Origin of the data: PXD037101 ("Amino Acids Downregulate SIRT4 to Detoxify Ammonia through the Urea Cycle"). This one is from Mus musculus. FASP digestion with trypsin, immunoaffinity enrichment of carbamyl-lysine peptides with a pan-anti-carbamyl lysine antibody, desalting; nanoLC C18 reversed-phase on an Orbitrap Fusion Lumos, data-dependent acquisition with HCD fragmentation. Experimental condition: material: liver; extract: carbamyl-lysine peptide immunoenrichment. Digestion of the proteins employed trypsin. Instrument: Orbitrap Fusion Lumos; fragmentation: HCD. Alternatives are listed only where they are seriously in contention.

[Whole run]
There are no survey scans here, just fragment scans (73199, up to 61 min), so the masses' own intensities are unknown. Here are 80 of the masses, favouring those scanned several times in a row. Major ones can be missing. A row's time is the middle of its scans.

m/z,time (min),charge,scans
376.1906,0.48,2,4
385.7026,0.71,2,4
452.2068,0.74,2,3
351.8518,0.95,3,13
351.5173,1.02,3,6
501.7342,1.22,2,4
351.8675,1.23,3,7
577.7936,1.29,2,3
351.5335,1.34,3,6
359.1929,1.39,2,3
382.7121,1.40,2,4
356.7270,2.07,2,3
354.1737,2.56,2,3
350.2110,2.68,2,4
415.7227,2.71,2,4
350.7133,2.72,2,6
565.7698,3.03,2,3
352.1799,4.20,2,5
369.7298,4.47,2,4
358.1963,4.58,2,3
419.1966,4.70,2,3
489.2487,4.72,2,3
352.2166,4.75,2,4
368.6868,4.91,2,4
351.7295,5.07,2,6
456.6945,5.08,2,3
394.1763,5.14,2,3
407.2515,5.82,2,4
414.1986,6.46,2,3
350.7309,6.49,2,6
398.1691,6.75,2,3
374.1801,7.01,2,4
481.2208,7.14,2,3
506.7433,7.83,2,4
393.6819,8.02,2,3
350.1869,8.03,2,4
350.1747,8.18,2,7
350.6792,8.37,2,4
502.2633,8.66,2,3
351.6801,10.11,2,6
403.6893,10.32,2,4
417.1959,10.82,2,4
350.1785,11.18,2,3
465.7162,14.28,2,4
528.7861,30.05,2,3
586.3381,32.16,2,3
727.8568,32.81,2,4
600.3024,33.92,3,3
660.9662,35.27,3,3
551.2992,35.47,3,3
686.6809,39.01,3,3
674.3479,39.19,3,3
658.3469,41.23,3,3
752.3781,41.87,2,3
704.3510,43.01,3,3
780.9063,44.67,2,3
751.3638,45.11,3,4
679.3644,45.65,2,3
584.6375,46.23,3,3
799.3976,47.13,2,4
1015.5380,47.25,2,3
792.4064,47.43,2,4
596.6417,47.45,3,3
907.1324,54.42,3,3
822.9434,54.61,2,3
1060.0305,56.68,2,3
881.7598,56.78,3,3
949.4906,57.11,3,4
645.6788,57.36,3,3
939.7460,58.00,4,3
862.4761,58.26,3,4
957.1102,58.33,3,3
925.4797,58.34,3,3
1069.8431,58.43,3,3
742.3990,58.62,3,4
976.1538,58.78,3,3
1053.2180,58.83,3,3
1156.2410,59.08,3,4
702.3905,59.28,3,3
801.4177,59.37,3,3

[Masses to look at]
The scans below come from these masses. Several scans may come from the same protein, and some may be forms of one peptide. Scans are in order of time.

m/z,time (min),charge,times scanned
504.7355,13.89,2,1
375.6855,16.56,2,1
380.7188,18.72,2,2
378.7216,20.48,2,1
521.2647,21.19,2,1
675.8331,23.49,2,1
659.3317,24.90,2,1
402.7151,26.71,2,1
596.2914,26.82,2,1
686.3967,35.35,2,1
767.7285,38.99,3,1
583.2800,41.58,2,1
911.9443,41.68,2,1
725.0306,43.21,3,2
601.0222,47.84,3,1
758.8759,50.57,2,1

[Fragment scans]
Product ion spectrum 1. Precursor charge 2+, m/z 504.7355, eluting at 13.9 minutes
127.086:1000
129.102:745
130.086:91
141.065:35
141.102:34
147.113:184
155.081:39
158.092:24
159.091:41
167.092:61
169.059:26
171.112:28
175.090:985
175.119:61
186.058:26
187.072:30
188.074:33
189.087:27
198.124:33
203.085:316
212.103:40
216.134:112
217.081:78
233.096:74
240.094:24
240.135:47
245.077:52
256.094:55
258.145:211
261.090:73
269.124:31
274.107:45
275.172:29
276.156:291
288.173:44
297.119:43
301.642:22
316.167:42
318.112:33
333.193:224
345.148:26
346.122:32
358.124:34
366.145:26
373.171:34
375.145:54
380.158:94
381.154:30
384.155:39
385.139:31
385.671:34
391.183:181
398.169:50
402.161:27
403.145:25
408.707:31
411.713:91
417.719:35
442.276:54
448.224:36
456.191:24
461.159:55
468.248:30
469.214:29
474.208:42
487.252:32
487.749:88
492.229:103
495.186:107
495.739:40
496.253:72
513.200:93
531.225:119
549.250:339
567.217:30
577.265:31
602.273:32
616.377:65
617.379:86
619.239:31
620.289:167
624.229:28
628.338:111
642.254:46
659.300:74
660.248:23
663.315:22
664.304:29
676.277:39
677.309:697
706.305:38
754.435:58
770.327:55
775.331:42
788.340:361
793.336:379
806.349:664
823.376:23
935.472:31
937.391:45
Assignment: SKSEEDWK (confidence 90%)
Assignments:
129.102 y1-H2O
793.336 y6
333.193 y2
147.113 y1
216.134 b2
130.086 y1-NH3
775.331 y6-H2O
316.167 y2-NH3
159.091 immonium W
676.277 b6
706.305 y5
448.224 y3
198.124 b2-H2O
577.265 y4
275.172 a3

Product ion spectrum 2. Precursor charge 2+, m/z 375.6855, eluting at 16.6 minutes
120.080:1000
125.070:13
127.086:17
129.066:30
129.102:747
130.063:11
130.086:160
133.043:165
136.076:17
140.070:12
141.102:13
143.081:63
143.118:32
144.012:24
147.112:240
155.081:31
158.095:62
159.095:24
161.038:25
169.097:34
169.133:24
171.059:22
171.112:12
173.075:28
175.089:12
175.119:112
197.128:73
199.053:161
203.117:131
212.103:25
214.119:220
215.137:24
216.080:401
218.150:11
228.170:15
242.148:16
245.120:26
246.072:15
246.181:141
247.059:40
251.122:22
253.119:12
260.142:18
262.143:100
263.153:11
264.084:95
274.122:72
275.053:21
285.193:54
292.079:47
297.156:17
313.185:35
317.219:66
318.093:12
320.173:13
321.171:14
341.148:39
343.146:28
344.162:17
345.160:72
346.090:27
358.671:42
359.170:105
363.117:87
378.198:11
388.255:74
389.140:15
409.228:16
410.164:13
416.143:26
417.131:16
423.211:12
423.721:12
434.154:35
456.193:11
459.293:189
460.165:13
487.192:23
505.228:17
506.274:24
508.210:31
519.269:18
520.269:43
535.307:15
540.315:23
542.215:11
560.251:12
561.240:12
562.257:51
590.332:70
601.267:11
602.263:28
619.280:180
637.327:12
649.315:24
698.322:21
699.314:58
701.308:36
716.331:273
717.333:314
Assignment: C[Carbamidomethyl]MAAAVK (confidence 99%)
Assignments:
129.102 y1-H2O
147.112 y1
459.293 y5
133.043 a1
130.086 y1-NH3
246.181 y2
264.084 a2
363.117 b3
388.255 y4
590.332 y6
317.219 y3
292.079 b2
434.154 b4
416.143 b4-H2O
228.170 y2-H2O

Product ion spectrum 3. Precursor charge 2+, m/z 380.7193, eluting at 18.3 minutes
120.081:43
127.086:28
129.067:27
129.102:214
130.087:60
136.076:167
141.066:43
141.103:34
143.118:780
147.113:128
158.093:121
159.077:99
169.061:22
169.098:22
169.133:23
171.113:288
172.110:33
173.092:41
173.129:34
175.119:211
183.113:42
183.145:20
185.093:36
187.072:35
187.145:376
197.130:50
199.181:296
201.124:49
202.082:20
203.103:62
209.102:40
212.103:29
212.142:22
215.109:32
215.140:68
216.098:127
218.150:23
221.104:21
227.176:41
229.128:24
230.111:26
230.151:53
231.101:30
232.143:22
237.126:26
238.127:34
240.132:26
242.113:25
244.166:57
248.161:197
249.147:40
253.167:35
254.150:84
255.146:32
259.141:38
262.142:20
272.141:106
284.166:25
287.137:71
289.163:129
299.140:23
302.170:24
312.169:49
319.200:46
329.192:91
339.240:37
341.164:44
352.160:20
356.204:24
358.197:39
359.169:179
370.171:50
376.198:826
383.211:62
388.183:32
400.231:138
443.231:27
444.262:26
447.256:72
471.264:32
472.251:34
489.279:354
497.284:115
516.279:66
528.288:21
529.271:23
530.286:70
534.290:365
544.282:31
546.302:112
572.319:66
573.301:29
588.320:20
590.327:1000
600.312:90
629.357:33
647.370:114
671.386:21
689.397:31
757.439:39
Assignment: AVTLSGGR (confidence 99%)
Assignments:
590.327 y6
376.198 y4
143.118 a2
187.145 int. TL-CO
489.279 y5
171.113 b2
175.119 y1
359.169 y4-NH3
289.163 y3
158.093 y1-NH3
254.150 b3-H2O
215.140 int. TL
572.319 y6-H2O
244.166 a3
197.130 int. TL-H2O
201.124 int. VT
183.113 int. VT-H2O
173.129 int. VT-CO
472.251 y5-NH3
471.264 y5-H2O
689.397 y7
573.301 y6-NH3
302.170 int. TLS
232.143 y2
671.386 y7-H2O
202.082 int. SGG

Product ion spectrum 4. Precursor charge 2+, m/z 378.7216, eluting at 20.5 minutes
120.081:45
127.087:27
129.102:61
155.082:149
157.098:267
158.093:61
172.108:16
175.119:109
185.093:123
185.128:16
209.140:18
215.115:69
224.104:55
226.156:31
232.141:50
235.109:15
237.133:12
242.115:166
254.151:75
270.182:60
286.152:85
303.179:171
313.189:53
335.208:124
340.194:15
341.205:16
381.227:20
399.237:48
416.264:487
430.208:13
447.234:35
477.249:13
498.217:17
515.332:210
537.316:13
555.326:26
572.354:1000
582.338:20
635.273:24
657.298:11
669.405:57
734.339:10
Assignment: SPGVLAGR (confidence 99%)
Assignments:
572.354 y6
416.264 y4
157.098 a2
515.332 y5
303.179 y3
242.115 b3
155.082 int. PG
335.208 y7(2+)
185.093 b2
175.119 y1
286.152 y3-NH3
254.151 int. PGV
215.115 y2-NH3
158.093 y1-NH3
270.182 int. GVL
669.405 y7
224.104 b3-H2O
232.141 y2
399.237 y4-NH3
127.087 int. PG-CO
555.326 y6-NH3
185.128 int. LA

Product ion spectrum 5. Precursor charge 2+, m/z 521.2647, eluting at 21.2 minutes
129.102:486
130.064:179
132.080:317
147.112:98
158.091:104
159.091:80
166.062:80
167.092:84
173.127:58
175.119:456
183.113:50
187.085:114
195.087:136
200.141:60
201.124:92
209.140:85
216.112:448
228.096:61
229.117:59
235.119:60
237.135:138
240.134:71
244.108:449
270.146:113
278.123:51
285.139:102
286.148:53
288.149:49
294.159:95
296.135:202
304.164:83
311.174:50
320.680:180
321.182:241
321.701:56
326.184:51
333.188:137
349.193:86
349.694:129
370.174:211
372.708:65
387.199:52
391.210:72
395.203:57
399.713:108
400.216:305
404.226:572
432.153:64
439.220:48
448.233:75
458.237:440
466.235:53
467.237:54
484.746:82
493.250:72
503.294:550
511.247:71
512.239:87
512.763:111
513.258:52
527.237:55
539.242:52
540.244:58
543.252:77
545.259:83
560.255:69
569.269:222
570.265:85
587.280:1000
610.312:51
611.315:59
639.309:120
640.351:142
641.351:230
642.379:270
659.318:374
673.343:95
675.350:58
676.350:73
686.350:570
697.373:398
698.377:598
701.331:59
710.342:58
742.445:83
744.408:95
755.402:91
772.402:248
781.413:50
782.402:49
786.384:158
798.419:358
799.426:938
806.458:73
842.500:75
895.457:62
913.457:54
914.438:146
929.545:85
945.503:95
Assignment: GWTGHVAGTR (confidence 99%)
Assignments:
404.226 y4
503.294 y5
175.119 y1
244.108 b2
216.112 a2
697.373 y7
798.419 y8
296.135 int. TGH
320.680 y6(2+)
640.351 y6
333.188 y3
399.713 y8(2+)
158.091 y1-NH3
294.159 int. GHV
349.193 y7(2+)
159.091 immonium W
395.203 int. TGHV
387.199 y4-NH3
278.123 int. TGH-H2O

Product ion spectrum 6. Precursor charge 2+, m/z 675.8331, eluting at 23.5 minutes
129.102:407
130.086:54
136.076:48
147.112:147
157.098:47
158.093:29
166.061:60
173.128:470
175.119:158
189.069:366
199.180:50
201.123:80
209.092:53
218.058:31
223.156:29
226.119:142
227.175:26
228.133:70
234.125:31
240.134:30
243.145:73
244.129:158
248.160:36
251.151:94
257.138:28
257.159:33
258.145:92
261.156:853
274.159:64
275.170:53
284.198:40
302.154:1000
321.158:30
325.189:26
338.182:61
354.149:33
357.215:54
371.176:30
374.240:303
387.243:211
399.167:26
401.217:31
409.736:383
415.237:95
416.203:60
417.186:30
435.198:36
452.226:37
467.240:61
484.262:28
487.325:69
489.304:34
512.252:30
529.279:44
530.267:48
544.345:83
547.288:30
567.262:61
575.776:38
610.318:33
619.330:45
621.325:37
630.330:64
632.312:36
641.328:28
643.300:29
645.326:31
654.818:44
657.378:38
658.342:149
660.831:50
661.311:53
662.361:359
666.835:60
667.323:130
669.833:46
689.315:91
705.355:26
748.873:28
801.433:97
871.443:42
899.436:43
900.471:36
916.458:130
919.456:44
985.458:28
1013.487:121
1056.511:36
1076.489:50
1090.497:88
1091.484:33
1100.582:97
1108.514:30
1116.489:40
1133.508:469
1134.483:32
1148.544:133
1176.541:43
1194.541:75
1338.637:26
Assignment: SIGC[Carbamidomethyl]DRPINYR (confidence 99%)
Assignments:
173.128 a2
1133.508 y9-NH3
409.736 y6(2+)
662.361 y5
175.119 y1
667.323 precursor-NH3(2+)
916.458 y7-NH3
1013.487 b9
801.433 y6-NH3
258.145 b3
201.123 b2
567.262 y9-NH3(2+)
338.182 y2
666.835 precursor-H2O(2+)
1076.489 y8-NH3
136.076 immonium Y
1176.541 b10
899.436 b8
871.443 a8
575.776 y9(2+)
452.226 y3
435.198 y3-NH3
632.312 y10(2+)
645.326 y5-NH3
401.217 y6-NH3(2+)
240.134 b3-H2O
321.158 y2-NH3
158.093 y1-NH3
325.189 int. PIN

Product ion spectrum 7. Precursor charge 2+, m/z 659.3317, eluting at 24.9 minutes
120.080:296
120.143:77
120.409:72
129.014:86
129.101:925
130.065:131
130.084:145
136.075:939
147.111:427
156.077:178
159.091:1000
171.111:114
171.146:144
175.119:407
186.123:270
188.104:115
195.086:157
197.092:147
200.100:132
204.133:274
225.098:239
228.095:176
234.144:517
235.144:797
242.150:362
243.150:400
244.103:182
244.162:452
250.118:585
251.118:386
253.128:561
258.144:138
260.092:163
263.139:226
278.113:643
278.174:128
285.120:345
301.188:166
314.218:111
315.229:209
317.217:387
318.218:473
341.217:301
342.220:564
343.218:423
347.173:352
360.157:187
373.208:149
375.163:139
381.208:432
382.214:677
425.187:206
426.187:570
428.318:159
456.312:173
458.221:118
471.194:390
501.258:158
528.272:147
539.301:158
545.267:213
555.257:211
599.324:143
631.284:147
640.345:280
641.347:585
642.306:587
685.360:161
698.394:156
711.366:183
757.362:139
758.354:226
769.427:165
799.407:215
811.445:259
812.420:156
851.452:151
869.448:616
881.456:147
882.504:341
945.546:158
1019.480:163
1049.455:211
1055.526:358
Assignment: VYWGTATTGKPH (confidence 99%)
Assignments:
159.091 immonium W
136.075 immonium Y
235.144 a2
869.448 y9
253.128 y2
1055.526 y10
640.345 y6
263.139 b2
711.366 y7
156.077 y1
539.301 y5
812.420 y8
851.452 y9-H2O
528.272 y10(2+)

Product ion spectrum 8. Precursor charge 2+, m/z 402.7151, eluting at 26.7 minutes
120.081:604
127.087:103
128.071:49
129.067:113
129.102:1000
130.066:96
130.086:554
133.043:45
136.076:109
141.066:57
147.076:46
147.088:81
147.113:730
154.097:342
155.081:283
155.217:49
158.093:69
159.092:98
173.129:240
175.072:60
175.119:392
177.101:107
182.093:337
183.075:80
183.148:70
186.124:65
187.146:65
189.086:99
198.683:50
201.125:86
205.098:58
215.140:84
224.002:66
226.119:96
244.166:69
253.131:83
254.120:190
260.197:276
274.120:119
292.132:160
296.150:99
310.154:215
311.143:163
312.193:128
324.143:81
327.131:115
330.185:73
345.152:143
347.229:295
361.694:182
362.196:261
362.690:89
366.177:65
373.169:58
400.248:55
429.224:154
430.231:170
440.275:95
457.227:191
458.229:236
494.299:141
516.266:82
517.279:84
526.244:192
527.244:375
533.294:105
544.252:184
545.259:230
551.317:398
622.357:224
Assignment: [Gln->pyro-Glu]-QAAGFSLK (confidence 99%)
Assignments:
129.102 y1-H2O
147.113 y1
120.081 immonium F
130.086 y1-NH3
551.317 y5
347.229 y3
155.081 a2
260.197 y2
622.357 y6
292.132 int. GFS
494.299 y4
274.120 int. GFS-H2O
226.119 a3
183.075 b2

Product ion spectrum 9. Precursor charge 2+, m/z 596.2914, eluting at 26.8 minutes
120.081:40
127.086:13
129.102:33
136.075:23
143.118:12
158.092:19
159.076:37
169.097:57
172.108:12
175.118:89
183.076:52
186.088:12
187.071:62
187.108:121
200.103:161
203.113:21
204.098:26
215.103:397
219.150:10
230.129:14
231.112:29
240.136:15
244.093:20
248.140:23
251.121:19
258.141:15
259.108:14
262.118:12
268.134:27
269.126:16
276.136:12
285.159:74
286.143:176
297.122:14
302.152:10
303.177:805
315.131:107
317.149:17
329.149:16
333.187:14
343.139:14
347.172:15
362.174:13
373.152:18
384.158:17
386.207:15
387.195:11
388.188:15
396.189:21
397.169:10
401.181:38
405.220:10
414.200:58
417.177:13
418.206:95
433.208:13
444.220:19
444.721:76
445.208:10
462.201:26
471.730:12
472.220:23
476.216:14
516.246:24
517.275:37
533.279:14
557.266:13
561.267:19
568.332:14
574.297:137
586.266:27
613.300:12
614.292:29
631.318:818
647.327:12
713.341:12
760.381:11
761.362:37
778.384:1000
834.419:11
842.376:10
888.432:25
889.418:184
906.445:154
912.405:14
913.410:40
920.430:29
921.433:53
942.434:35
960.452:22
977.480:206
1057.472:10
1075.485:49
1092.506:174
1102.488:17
Assignment: VDAQFGGVDQR (confidence 99%)
Assignments:
778.384 y7
631.318 y6
303.177 y2
215.103 b2
977.480 y9
889.418 b9
286.143 b3
1092.506 y10
200.103 int. AQ
906.445 y8
574.297 y5
187.108 a2
315.131 int. DAQ
418.206 y3
175.118 y1
444.721 y8-H2O(2+)
187.071 int. DA
414.200 b4
1075.485 y10-NH3
120.081 immonium F
401.181 y3-NH3
517.275 y4
159.076 int. DA-CO
761.362 y7-NH3
614.292 y6-NH3
268.134 b3-H2O
462.201 int. DAQF
888.432 y8-H2O
248.140 int. QF-CO
960.452 y9-NH3
396.189 b4-H2O
244.093 int. DQ
158.092 y1-NH3
561.267 b5
329.149 int. GGVD
347.172 int. AQF
386.207 a4
258.141 a3
557.266 y5-NH3
276.136 int. QF
262.118 int. FGG
172.108 int. AQ-CO
613.300 y6-H2O
760.381 y7-H2O
445.208 y8-NH3(2+)
397.169 b4-NH3

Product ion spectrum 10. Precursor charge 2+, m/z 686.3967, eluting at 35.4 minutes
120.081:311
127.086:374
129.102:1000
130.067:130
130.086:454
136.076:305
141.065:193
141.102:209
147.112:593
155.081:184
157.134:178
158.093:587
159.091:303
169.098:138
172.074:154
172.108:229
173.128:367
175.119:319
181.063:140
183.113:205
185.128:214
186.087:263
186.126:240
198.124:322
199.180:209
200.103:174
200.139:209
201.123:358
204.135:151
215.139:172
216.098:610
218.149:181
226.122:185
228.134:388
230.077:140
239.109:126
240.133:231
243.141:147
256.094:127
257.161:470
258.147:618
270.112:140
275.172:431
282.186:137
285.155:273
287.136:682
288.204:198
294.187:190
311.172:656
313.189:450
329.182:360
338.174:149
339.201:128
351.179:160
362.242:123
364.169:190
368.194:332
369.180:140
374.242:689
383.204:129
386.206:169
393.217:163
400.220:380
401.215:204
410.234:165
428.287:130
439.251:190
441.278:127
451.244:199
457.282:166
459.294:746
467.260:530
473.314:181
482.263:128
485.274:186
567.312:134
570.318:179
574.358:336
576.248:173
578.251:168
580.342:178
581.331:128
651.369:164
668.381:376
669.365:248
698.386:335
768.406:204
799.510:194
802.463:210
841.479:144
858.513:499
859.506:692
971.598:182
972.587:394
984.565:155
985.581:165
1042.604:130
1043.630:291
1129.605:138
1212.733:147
Assignment: no peptide assigned

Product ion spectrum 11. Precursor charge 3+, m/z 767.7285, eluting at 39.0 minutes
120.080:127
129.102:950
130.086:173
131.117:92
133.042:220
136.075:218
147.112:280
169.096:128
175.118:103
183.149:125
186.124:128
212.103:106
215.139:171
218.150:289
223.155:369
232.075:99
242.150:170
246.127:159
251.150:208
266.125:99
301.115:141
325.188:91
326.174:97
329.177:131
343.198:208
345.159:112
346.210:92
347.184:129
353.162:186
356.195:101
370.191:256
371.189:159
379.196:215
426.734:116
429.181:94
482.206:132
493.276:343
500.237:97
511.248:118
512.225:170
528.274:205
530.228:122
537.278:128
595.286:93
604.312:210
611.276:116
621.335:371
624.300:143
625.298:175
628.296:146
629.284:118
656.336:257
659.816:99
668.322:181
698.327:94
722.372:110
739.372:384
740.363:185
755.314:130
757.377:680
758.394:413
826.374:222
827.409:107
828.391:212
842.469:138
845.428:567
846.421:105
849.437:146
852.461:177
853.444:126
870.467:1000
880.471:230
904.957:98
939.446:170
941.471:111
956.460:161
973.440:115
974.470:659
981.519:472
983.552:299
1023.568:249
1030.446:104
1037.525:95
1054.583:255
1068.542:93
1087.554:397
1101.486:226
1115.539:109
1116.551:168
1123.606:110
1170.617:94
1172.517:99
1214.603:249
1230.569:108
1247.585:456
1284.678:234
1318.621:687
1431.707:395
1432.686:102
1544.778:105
Assignment: KVDGQQTIIAC[Carbamidomethyl]IESHQFQAK (confidence 99%)
Assignments:
870.467 b8
129.102 y1-H2O
1318.621 y11
757.377 b7
974.470 y8
845.428 y7
1247.585 y10
758.394 y6
1087.554 y9
1431.707 y12
739.372 b7-H2O
621.335 y5
493.276 y4
983.552 b9
218.150 y2
147.112 y1
656.336 b6
370.191 b7-H2O(2+)
1054.583 b10
1214.603 b11
133.042 immonium C(cam)
379.196 b7(2+)
828.391 y7-NH3
604.312 y5-NH3
343.198 b3
528.274 b5
740.363 b7-NH3
852.461 b8-H2O
130.086 y1-NH3
215.139 int. TI
956.460 y8-H2O
371.189 y6-NH3(2+)
624.300 y10(2+)
301.115 int. DGQ
842.469 a8
329.177 y3-NH3
120.080 immonium F
853.444 b8-NH3
511.248 b5-NH3
426.734 b8-H2O(2+)
345.159 int. IAC[Carbamidomethyl]
1230.569 y10-NH3
827.409 y7-H2O
1544.778 y13
266.125 int. HQ
232.075 int. AC[Carbamidomethyl]
659.816 y11(2+)
904.957 b16(2+)
326.174 b3-NH3
346.210 y3
325.188 b3-H2O

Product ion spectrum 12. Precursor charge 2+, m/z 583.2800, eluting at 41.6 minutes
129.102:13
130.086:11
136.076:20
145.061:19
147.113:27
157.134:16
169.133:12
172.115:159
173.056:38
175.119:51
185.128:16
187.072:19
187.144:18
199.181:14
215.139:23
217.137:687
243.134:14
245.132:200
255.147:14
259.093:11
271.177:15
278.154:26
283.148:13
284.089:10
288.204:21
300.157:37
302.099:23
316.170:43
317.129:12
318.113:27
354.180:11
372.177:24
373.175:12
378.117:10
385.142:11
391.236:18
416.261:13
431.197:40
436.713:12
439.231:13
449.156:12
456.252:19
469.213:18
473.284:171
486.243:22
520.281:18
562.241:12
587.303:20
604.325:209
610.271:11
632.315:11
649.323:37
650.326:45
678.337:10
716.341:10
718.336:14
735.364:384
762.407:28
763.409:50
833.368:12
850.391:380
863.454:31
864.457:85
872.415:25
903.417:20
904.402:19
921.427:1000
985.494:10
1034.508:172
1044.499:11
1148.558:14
Assignment: MLADMMGQLR (confidence 99%)
Assignments:
921.427 y8
217.137 a2
735.364 y6
850.391 y7
604.325 y5
245.132 b2
1034.508 y9
473.284 y4
175.119 y1
316.170 b3
431.197 b4
300.157 int. LAD
318.113 int. ADM
288.204 y2
587.303 y5-NH3
903.417 y8-H2O
456.252 y4-NH3
904.402 y8-NH3
187.072 int. AD
185.128 int. LA
157.134 int. LA-CO
271.177 y2-NH3
718.336 y6-NH3
416.261 y3
317.129 int. MGQ
562.241 b5
449.156 int. ADMM
833.368 y7-NH3
378.117 int. DMM

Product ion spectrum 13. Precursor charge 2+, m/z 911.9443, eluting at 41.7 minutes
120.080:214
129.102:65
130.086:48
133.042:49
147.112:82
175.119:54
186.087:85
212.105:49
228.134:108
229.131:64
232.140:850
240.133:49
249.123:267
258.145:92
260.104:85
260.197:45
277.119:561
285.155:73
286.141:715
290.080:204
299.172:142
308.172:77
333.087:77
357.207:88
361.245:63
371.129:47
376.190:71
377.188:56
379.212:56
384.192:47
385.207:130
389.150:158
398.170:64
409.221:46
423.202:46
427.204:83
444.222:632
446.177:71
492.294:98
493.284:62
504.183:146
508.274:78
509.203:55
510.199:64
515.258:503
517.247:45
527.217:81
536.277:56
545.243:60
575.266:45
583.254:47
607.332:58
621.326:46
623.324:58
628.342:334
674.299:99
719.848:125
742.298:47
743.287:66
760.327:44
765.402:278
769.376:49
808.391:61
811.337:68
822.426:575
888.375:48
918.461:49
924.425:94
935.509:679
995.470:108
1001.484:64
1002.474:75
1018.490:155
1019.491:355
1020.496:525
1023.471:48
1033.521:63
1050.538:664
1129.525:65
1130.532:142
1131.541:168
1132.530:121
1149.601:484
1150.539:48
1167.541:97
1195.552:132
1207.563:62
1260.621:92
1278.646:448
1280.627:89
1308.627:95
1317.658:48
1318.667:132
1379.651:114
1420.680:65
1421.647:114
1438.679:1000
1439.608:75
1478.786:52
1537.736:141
Assignment: GDLVC[Carbamidomethyl]EVDLGHLAPDGR (confidence 99%)
Assignments:
1438.679 y13
232.140 y2
286.141 b3
935.509 y9
1050.538 y10
444.222 y4
822.426 y8
515.258 y5
1149.601 y11
1278.646 y12
628.342 y6
765.402 y7
290.080 int. C[Carbamidomethyl]E
389.150 int. VC[Carbamidomethyl]E
1537.736 y14
1195.552 b11
385.207 b4
719.848 y13(2+)
1421.647 y13-NH3
1379.651 b13
1167.541 a11
1308.627 b12
1260.621 y12-H2O
258.145 a3
1280.627 a12
260.104 int. VC[Carbamidomethyl]
308.172 int. LGH
1420.680 y13-H2O
1033.521 y10-NH3
545.243 b5
379.212 int. GHLA
175.119 y1
769.376 y14(2+)
133.042 immonium C(cam)
888.375 b8
423.202 int. DLGH
517.247 a5
Probable second peptide in the scan: FEVQGLQPNGEEMTLK/2 at m/z 910.45, with y1 147.112, y2 260.197, b2 277.119, y3 361.245, b3 376.190, y5 621.326, y9 1018.490

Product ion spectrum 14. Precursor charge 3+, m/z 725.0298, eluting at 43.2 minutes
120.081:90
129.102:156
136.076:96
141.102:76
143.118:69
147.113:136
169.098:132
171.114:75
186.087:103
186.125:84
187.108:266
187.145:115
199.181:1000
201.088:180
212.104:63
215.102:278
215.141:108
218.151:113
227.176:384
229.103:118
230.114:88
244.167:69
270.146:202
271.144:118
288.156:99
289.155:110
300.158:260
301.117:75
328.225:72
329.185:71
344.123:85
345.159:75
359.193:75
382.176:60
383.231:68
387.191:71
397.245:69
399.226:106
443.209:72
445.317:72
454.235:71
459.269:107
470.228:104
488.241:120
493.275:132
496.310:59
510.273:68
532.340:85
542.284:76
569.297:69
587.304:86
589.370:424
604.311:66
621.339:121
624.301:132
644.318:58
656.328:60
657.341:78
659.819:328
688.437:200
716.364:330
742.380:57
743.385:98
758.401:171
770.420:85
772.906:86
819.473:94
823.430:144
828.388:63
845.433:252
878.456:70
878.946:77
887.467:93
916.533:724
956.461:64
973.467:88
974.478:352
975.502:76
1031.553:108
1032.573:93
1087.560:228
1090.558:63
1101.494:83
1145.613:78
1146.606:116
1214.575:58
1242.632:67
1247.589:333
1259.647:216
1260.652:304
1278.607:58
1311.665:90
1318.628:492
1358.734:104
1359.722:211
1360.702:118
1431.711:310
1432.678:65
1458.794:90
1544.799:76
Relative to scan 11, this peptide measures about 128.10 Da lighter. Recurring here: that scan's y8, y9, y10, y10(2+), y11, y11(2+), y12 and y13. Shifted by that mass: scan 11's b3 to 215.102 (b2 here), b8 to 742.380 (b7 here).
Assignment: VDGQQTIIAC[Carbamidomethyl]IESHQFQAK (confidence 99%)
Assignments:
1318.628 y11
974.478 y8
1247.589 y10
716.364 y12(2+)
659.819 y11(2+)
1431.711 y12
215.102 b2
187.108 a2
845.433 y7
1087.560 y9
758.401 y6
129.102 y1-H2O
823.430 y14(2+)
147.113 y1
624.301 y10(2+)
493.275 y4
621.339 y5
218.151 y2
887.467 y15(2+)
120.081 immonium F
772.906 y13(2+)
878.946 y15-NH3(2+)
1544.799 y13
301.117 int. DGQ
345.159 int. IAC[Carbamidomethyl]
328.225 int. TII
329.185 y3-NH3
878.456 y15-H2O(2+)
604.311 y5-NH3
956.461 y8-H2O
382.176 b4-H2O
742.380 b7

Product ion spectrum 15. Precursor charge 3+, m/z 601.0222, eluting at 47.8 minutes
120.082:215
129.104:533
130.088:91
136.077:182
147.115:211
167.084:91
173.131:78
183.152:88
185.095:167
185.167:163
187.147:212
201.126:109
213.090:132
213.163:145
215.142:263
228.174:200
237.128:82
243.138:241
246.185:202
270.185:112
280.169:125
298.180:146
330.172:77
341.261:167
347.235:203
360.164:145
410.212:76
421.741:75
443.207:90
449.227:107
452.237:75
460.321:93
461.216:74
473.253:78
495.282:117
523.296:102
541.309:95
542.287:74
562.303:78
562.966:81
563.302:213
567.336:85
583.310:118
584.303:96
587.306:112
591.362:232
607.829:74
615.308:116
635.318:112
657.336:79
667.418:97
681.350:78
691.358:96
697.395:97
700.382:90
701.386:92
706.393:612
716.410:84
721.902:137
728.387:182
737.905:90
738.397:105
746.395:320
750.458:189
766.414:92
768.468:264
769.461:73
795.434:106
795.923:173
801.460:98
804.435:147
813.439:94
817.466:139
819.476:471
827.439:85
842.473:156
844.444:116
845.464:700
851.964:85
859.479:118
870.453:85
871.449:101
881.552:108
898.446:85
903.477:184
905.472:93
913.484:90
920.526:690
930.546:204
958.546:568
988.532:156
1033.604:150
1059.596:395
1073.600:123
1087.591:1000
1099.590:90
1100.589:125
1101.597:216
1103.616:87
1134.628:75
Assignment: VKIPAGTTLTLDMLTVK (confidence 99%)
Assignments:
920.526 y8
706.393 y6
129.104 y1-H2O
819.476 y7
768.468 b8
591.362 y5
147.115 y1
347.235 y3
246.185 y2
228.174 b2
750.458 b8-H2O
341.261 b3
1033.604 y9
360.164 int. LDM
721.902 y14-H2O(2+)
881.552 b9
801.460 y7-H2O
667.418 b7
541.309 int. PAGTTL
460.321 y4
130.088 y1-NH3
473.253 int. LDML
330.172 int. TLD
461.216 int. TLDM
769.461 b15-H2O(2+)

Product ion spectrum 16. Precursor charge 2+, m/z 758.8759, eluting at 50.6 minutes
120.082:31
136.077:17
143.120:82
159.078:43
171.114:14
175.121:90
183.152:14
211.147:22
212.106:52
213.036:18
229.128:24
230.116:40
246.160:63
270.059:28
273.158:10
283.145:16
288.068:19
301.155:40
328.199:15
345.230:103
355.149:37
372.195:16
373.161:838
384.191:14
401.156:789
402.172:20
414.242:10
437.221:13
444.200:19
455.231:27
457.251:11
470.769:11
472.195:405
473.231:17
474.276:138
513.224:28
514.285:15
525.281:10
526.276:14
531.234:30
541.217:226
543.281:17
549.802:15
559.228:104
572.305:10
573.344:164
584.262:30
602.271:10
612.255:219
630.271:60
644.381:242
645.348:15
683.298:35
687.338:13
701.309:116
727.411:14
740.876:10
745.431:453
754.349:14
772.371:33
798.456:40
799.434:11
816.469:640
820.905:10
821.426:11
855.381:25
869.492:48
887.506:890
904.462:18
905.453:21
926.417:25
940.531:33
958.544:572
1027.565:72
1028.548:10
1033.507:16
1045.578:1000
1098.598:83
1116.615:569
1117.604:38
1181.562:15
Assignment: C[Pyro-carbamidomethyl]SGIASAAATAVEVAR (confidence 75%)
Assignments:
1045.578 y11
887.506 y9
373.161 a4
401.156 b4
816.469 y8
958.544 y10
1116.615 y12
745.431 y7
472.195 b5
644.381 y6
541.217 b6-H2O
612.255 b7-H2O
573.344 y5
474.276 y4
701.309 b8
559.228 b6
345.230 y3
175.121 y1
1098.598 y12-H2O
143.120 int. GI-CO
1027.565 y11-H2O
246.160 y2
630.271 b7
212.106 int. ASA-H2O
869.492 y9-H2O
159.078 int. AS
798.456 y8-H2O
301.155 int. ASAA
230.116 int. ASA
683.298 b8-H2O
940.531 y10-H2O
531.234 a6
270.059 b3-H2O
926.417 b11-H2O
855.381 b10-H2O
444.200 a5
288.068 b3
213.036 b2-H2O
328.199 y3-NH3
549.802 y12-H2O(2+)
514.285 y11-H2O(2+)
171.114 int. GI
799.434 y8-NH3
457.251 y4-NH3
470.769 y10-H2O(2+)
1028.548 y11-NH3
602.271 a7

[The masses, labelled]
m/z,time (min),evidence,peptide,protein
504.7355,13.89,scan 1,SKSEEDWK,Osbpl1a
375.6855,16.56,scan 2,C[Carbamidomethyl]MAAAVK,Oxsm
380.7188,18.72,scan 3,AVTLSGGR,Ttc36
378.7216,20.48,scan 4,SPGVLAGR,Qprt
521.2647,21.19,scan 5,GWTGHVAGTR,Qprt
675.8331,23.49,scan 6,SIGC[Carbamidomethyl]DRPINYR,Ptgr3
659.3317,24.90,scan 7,VYWGTATTGKPH,Yars1
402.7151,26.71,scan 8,[Gln->pyro-Glu]-QAAGFSLK,Qprt
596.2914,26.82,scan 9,VDAQFGGVDQR,Yars1
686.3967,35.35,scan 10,unknown,-
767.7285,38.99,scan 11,KVDGQQTIIAC[Carbamidomethyl]IESHQFQAK,Capza2
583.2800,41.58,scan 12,MLADMMGQLR,Ttc36
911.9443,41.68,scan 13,GDLVC[Carbamidomethyl]EVDLGHLAPDGR,Ptgr3
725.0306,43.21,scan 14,VDGQQTIIAC[Carbamidomethyl]IESHQFQAK,Capza2
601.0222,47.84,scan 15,VKIPAGTTLTLDMLTVK,Nans
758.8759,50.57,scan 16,C[Pyro-carbamidomethyl]SGIASAAATAVEVAR (uncertain),"Qprt, if the peptide is right"

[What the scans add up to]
- Scans 3 and 12: 2 peptides of Tetratricopeptide repeat protein 36 (Ttc36, Q8VBW8). These scans cover residues 108-115 and 171-180 of its 186 residues.
- Scans 4, 5 and 8: 3 peptides of Nicotinate-nucleotide pyrophosphorylase [carboxylating] (Qprt, Q91X91). These scans cover residues 50-57, 129-138 and 190-197 of its 299 residues. Scan 16 may belong here too.
- Scans 6 and 13: 2 peptides of Prostaglandin reductase-3 (Ptgr3, Q8BGC4). These scans cover residues 215-225 and 326-342 of its 377 residues.
- Scans 7 and 9: 2 peptides of Tyrosine--tRNA ligase, cytoplasmic (Yars1, Q91WQ3). These scans cover residues 38-49 and 179-189 of its 528 residues.
- Scans 11 and 14: 2 peptides of F-actin-capping protein subunit alpha-2 (Capza2, P47754). These scans cover residues 147-166 of its 286 residues.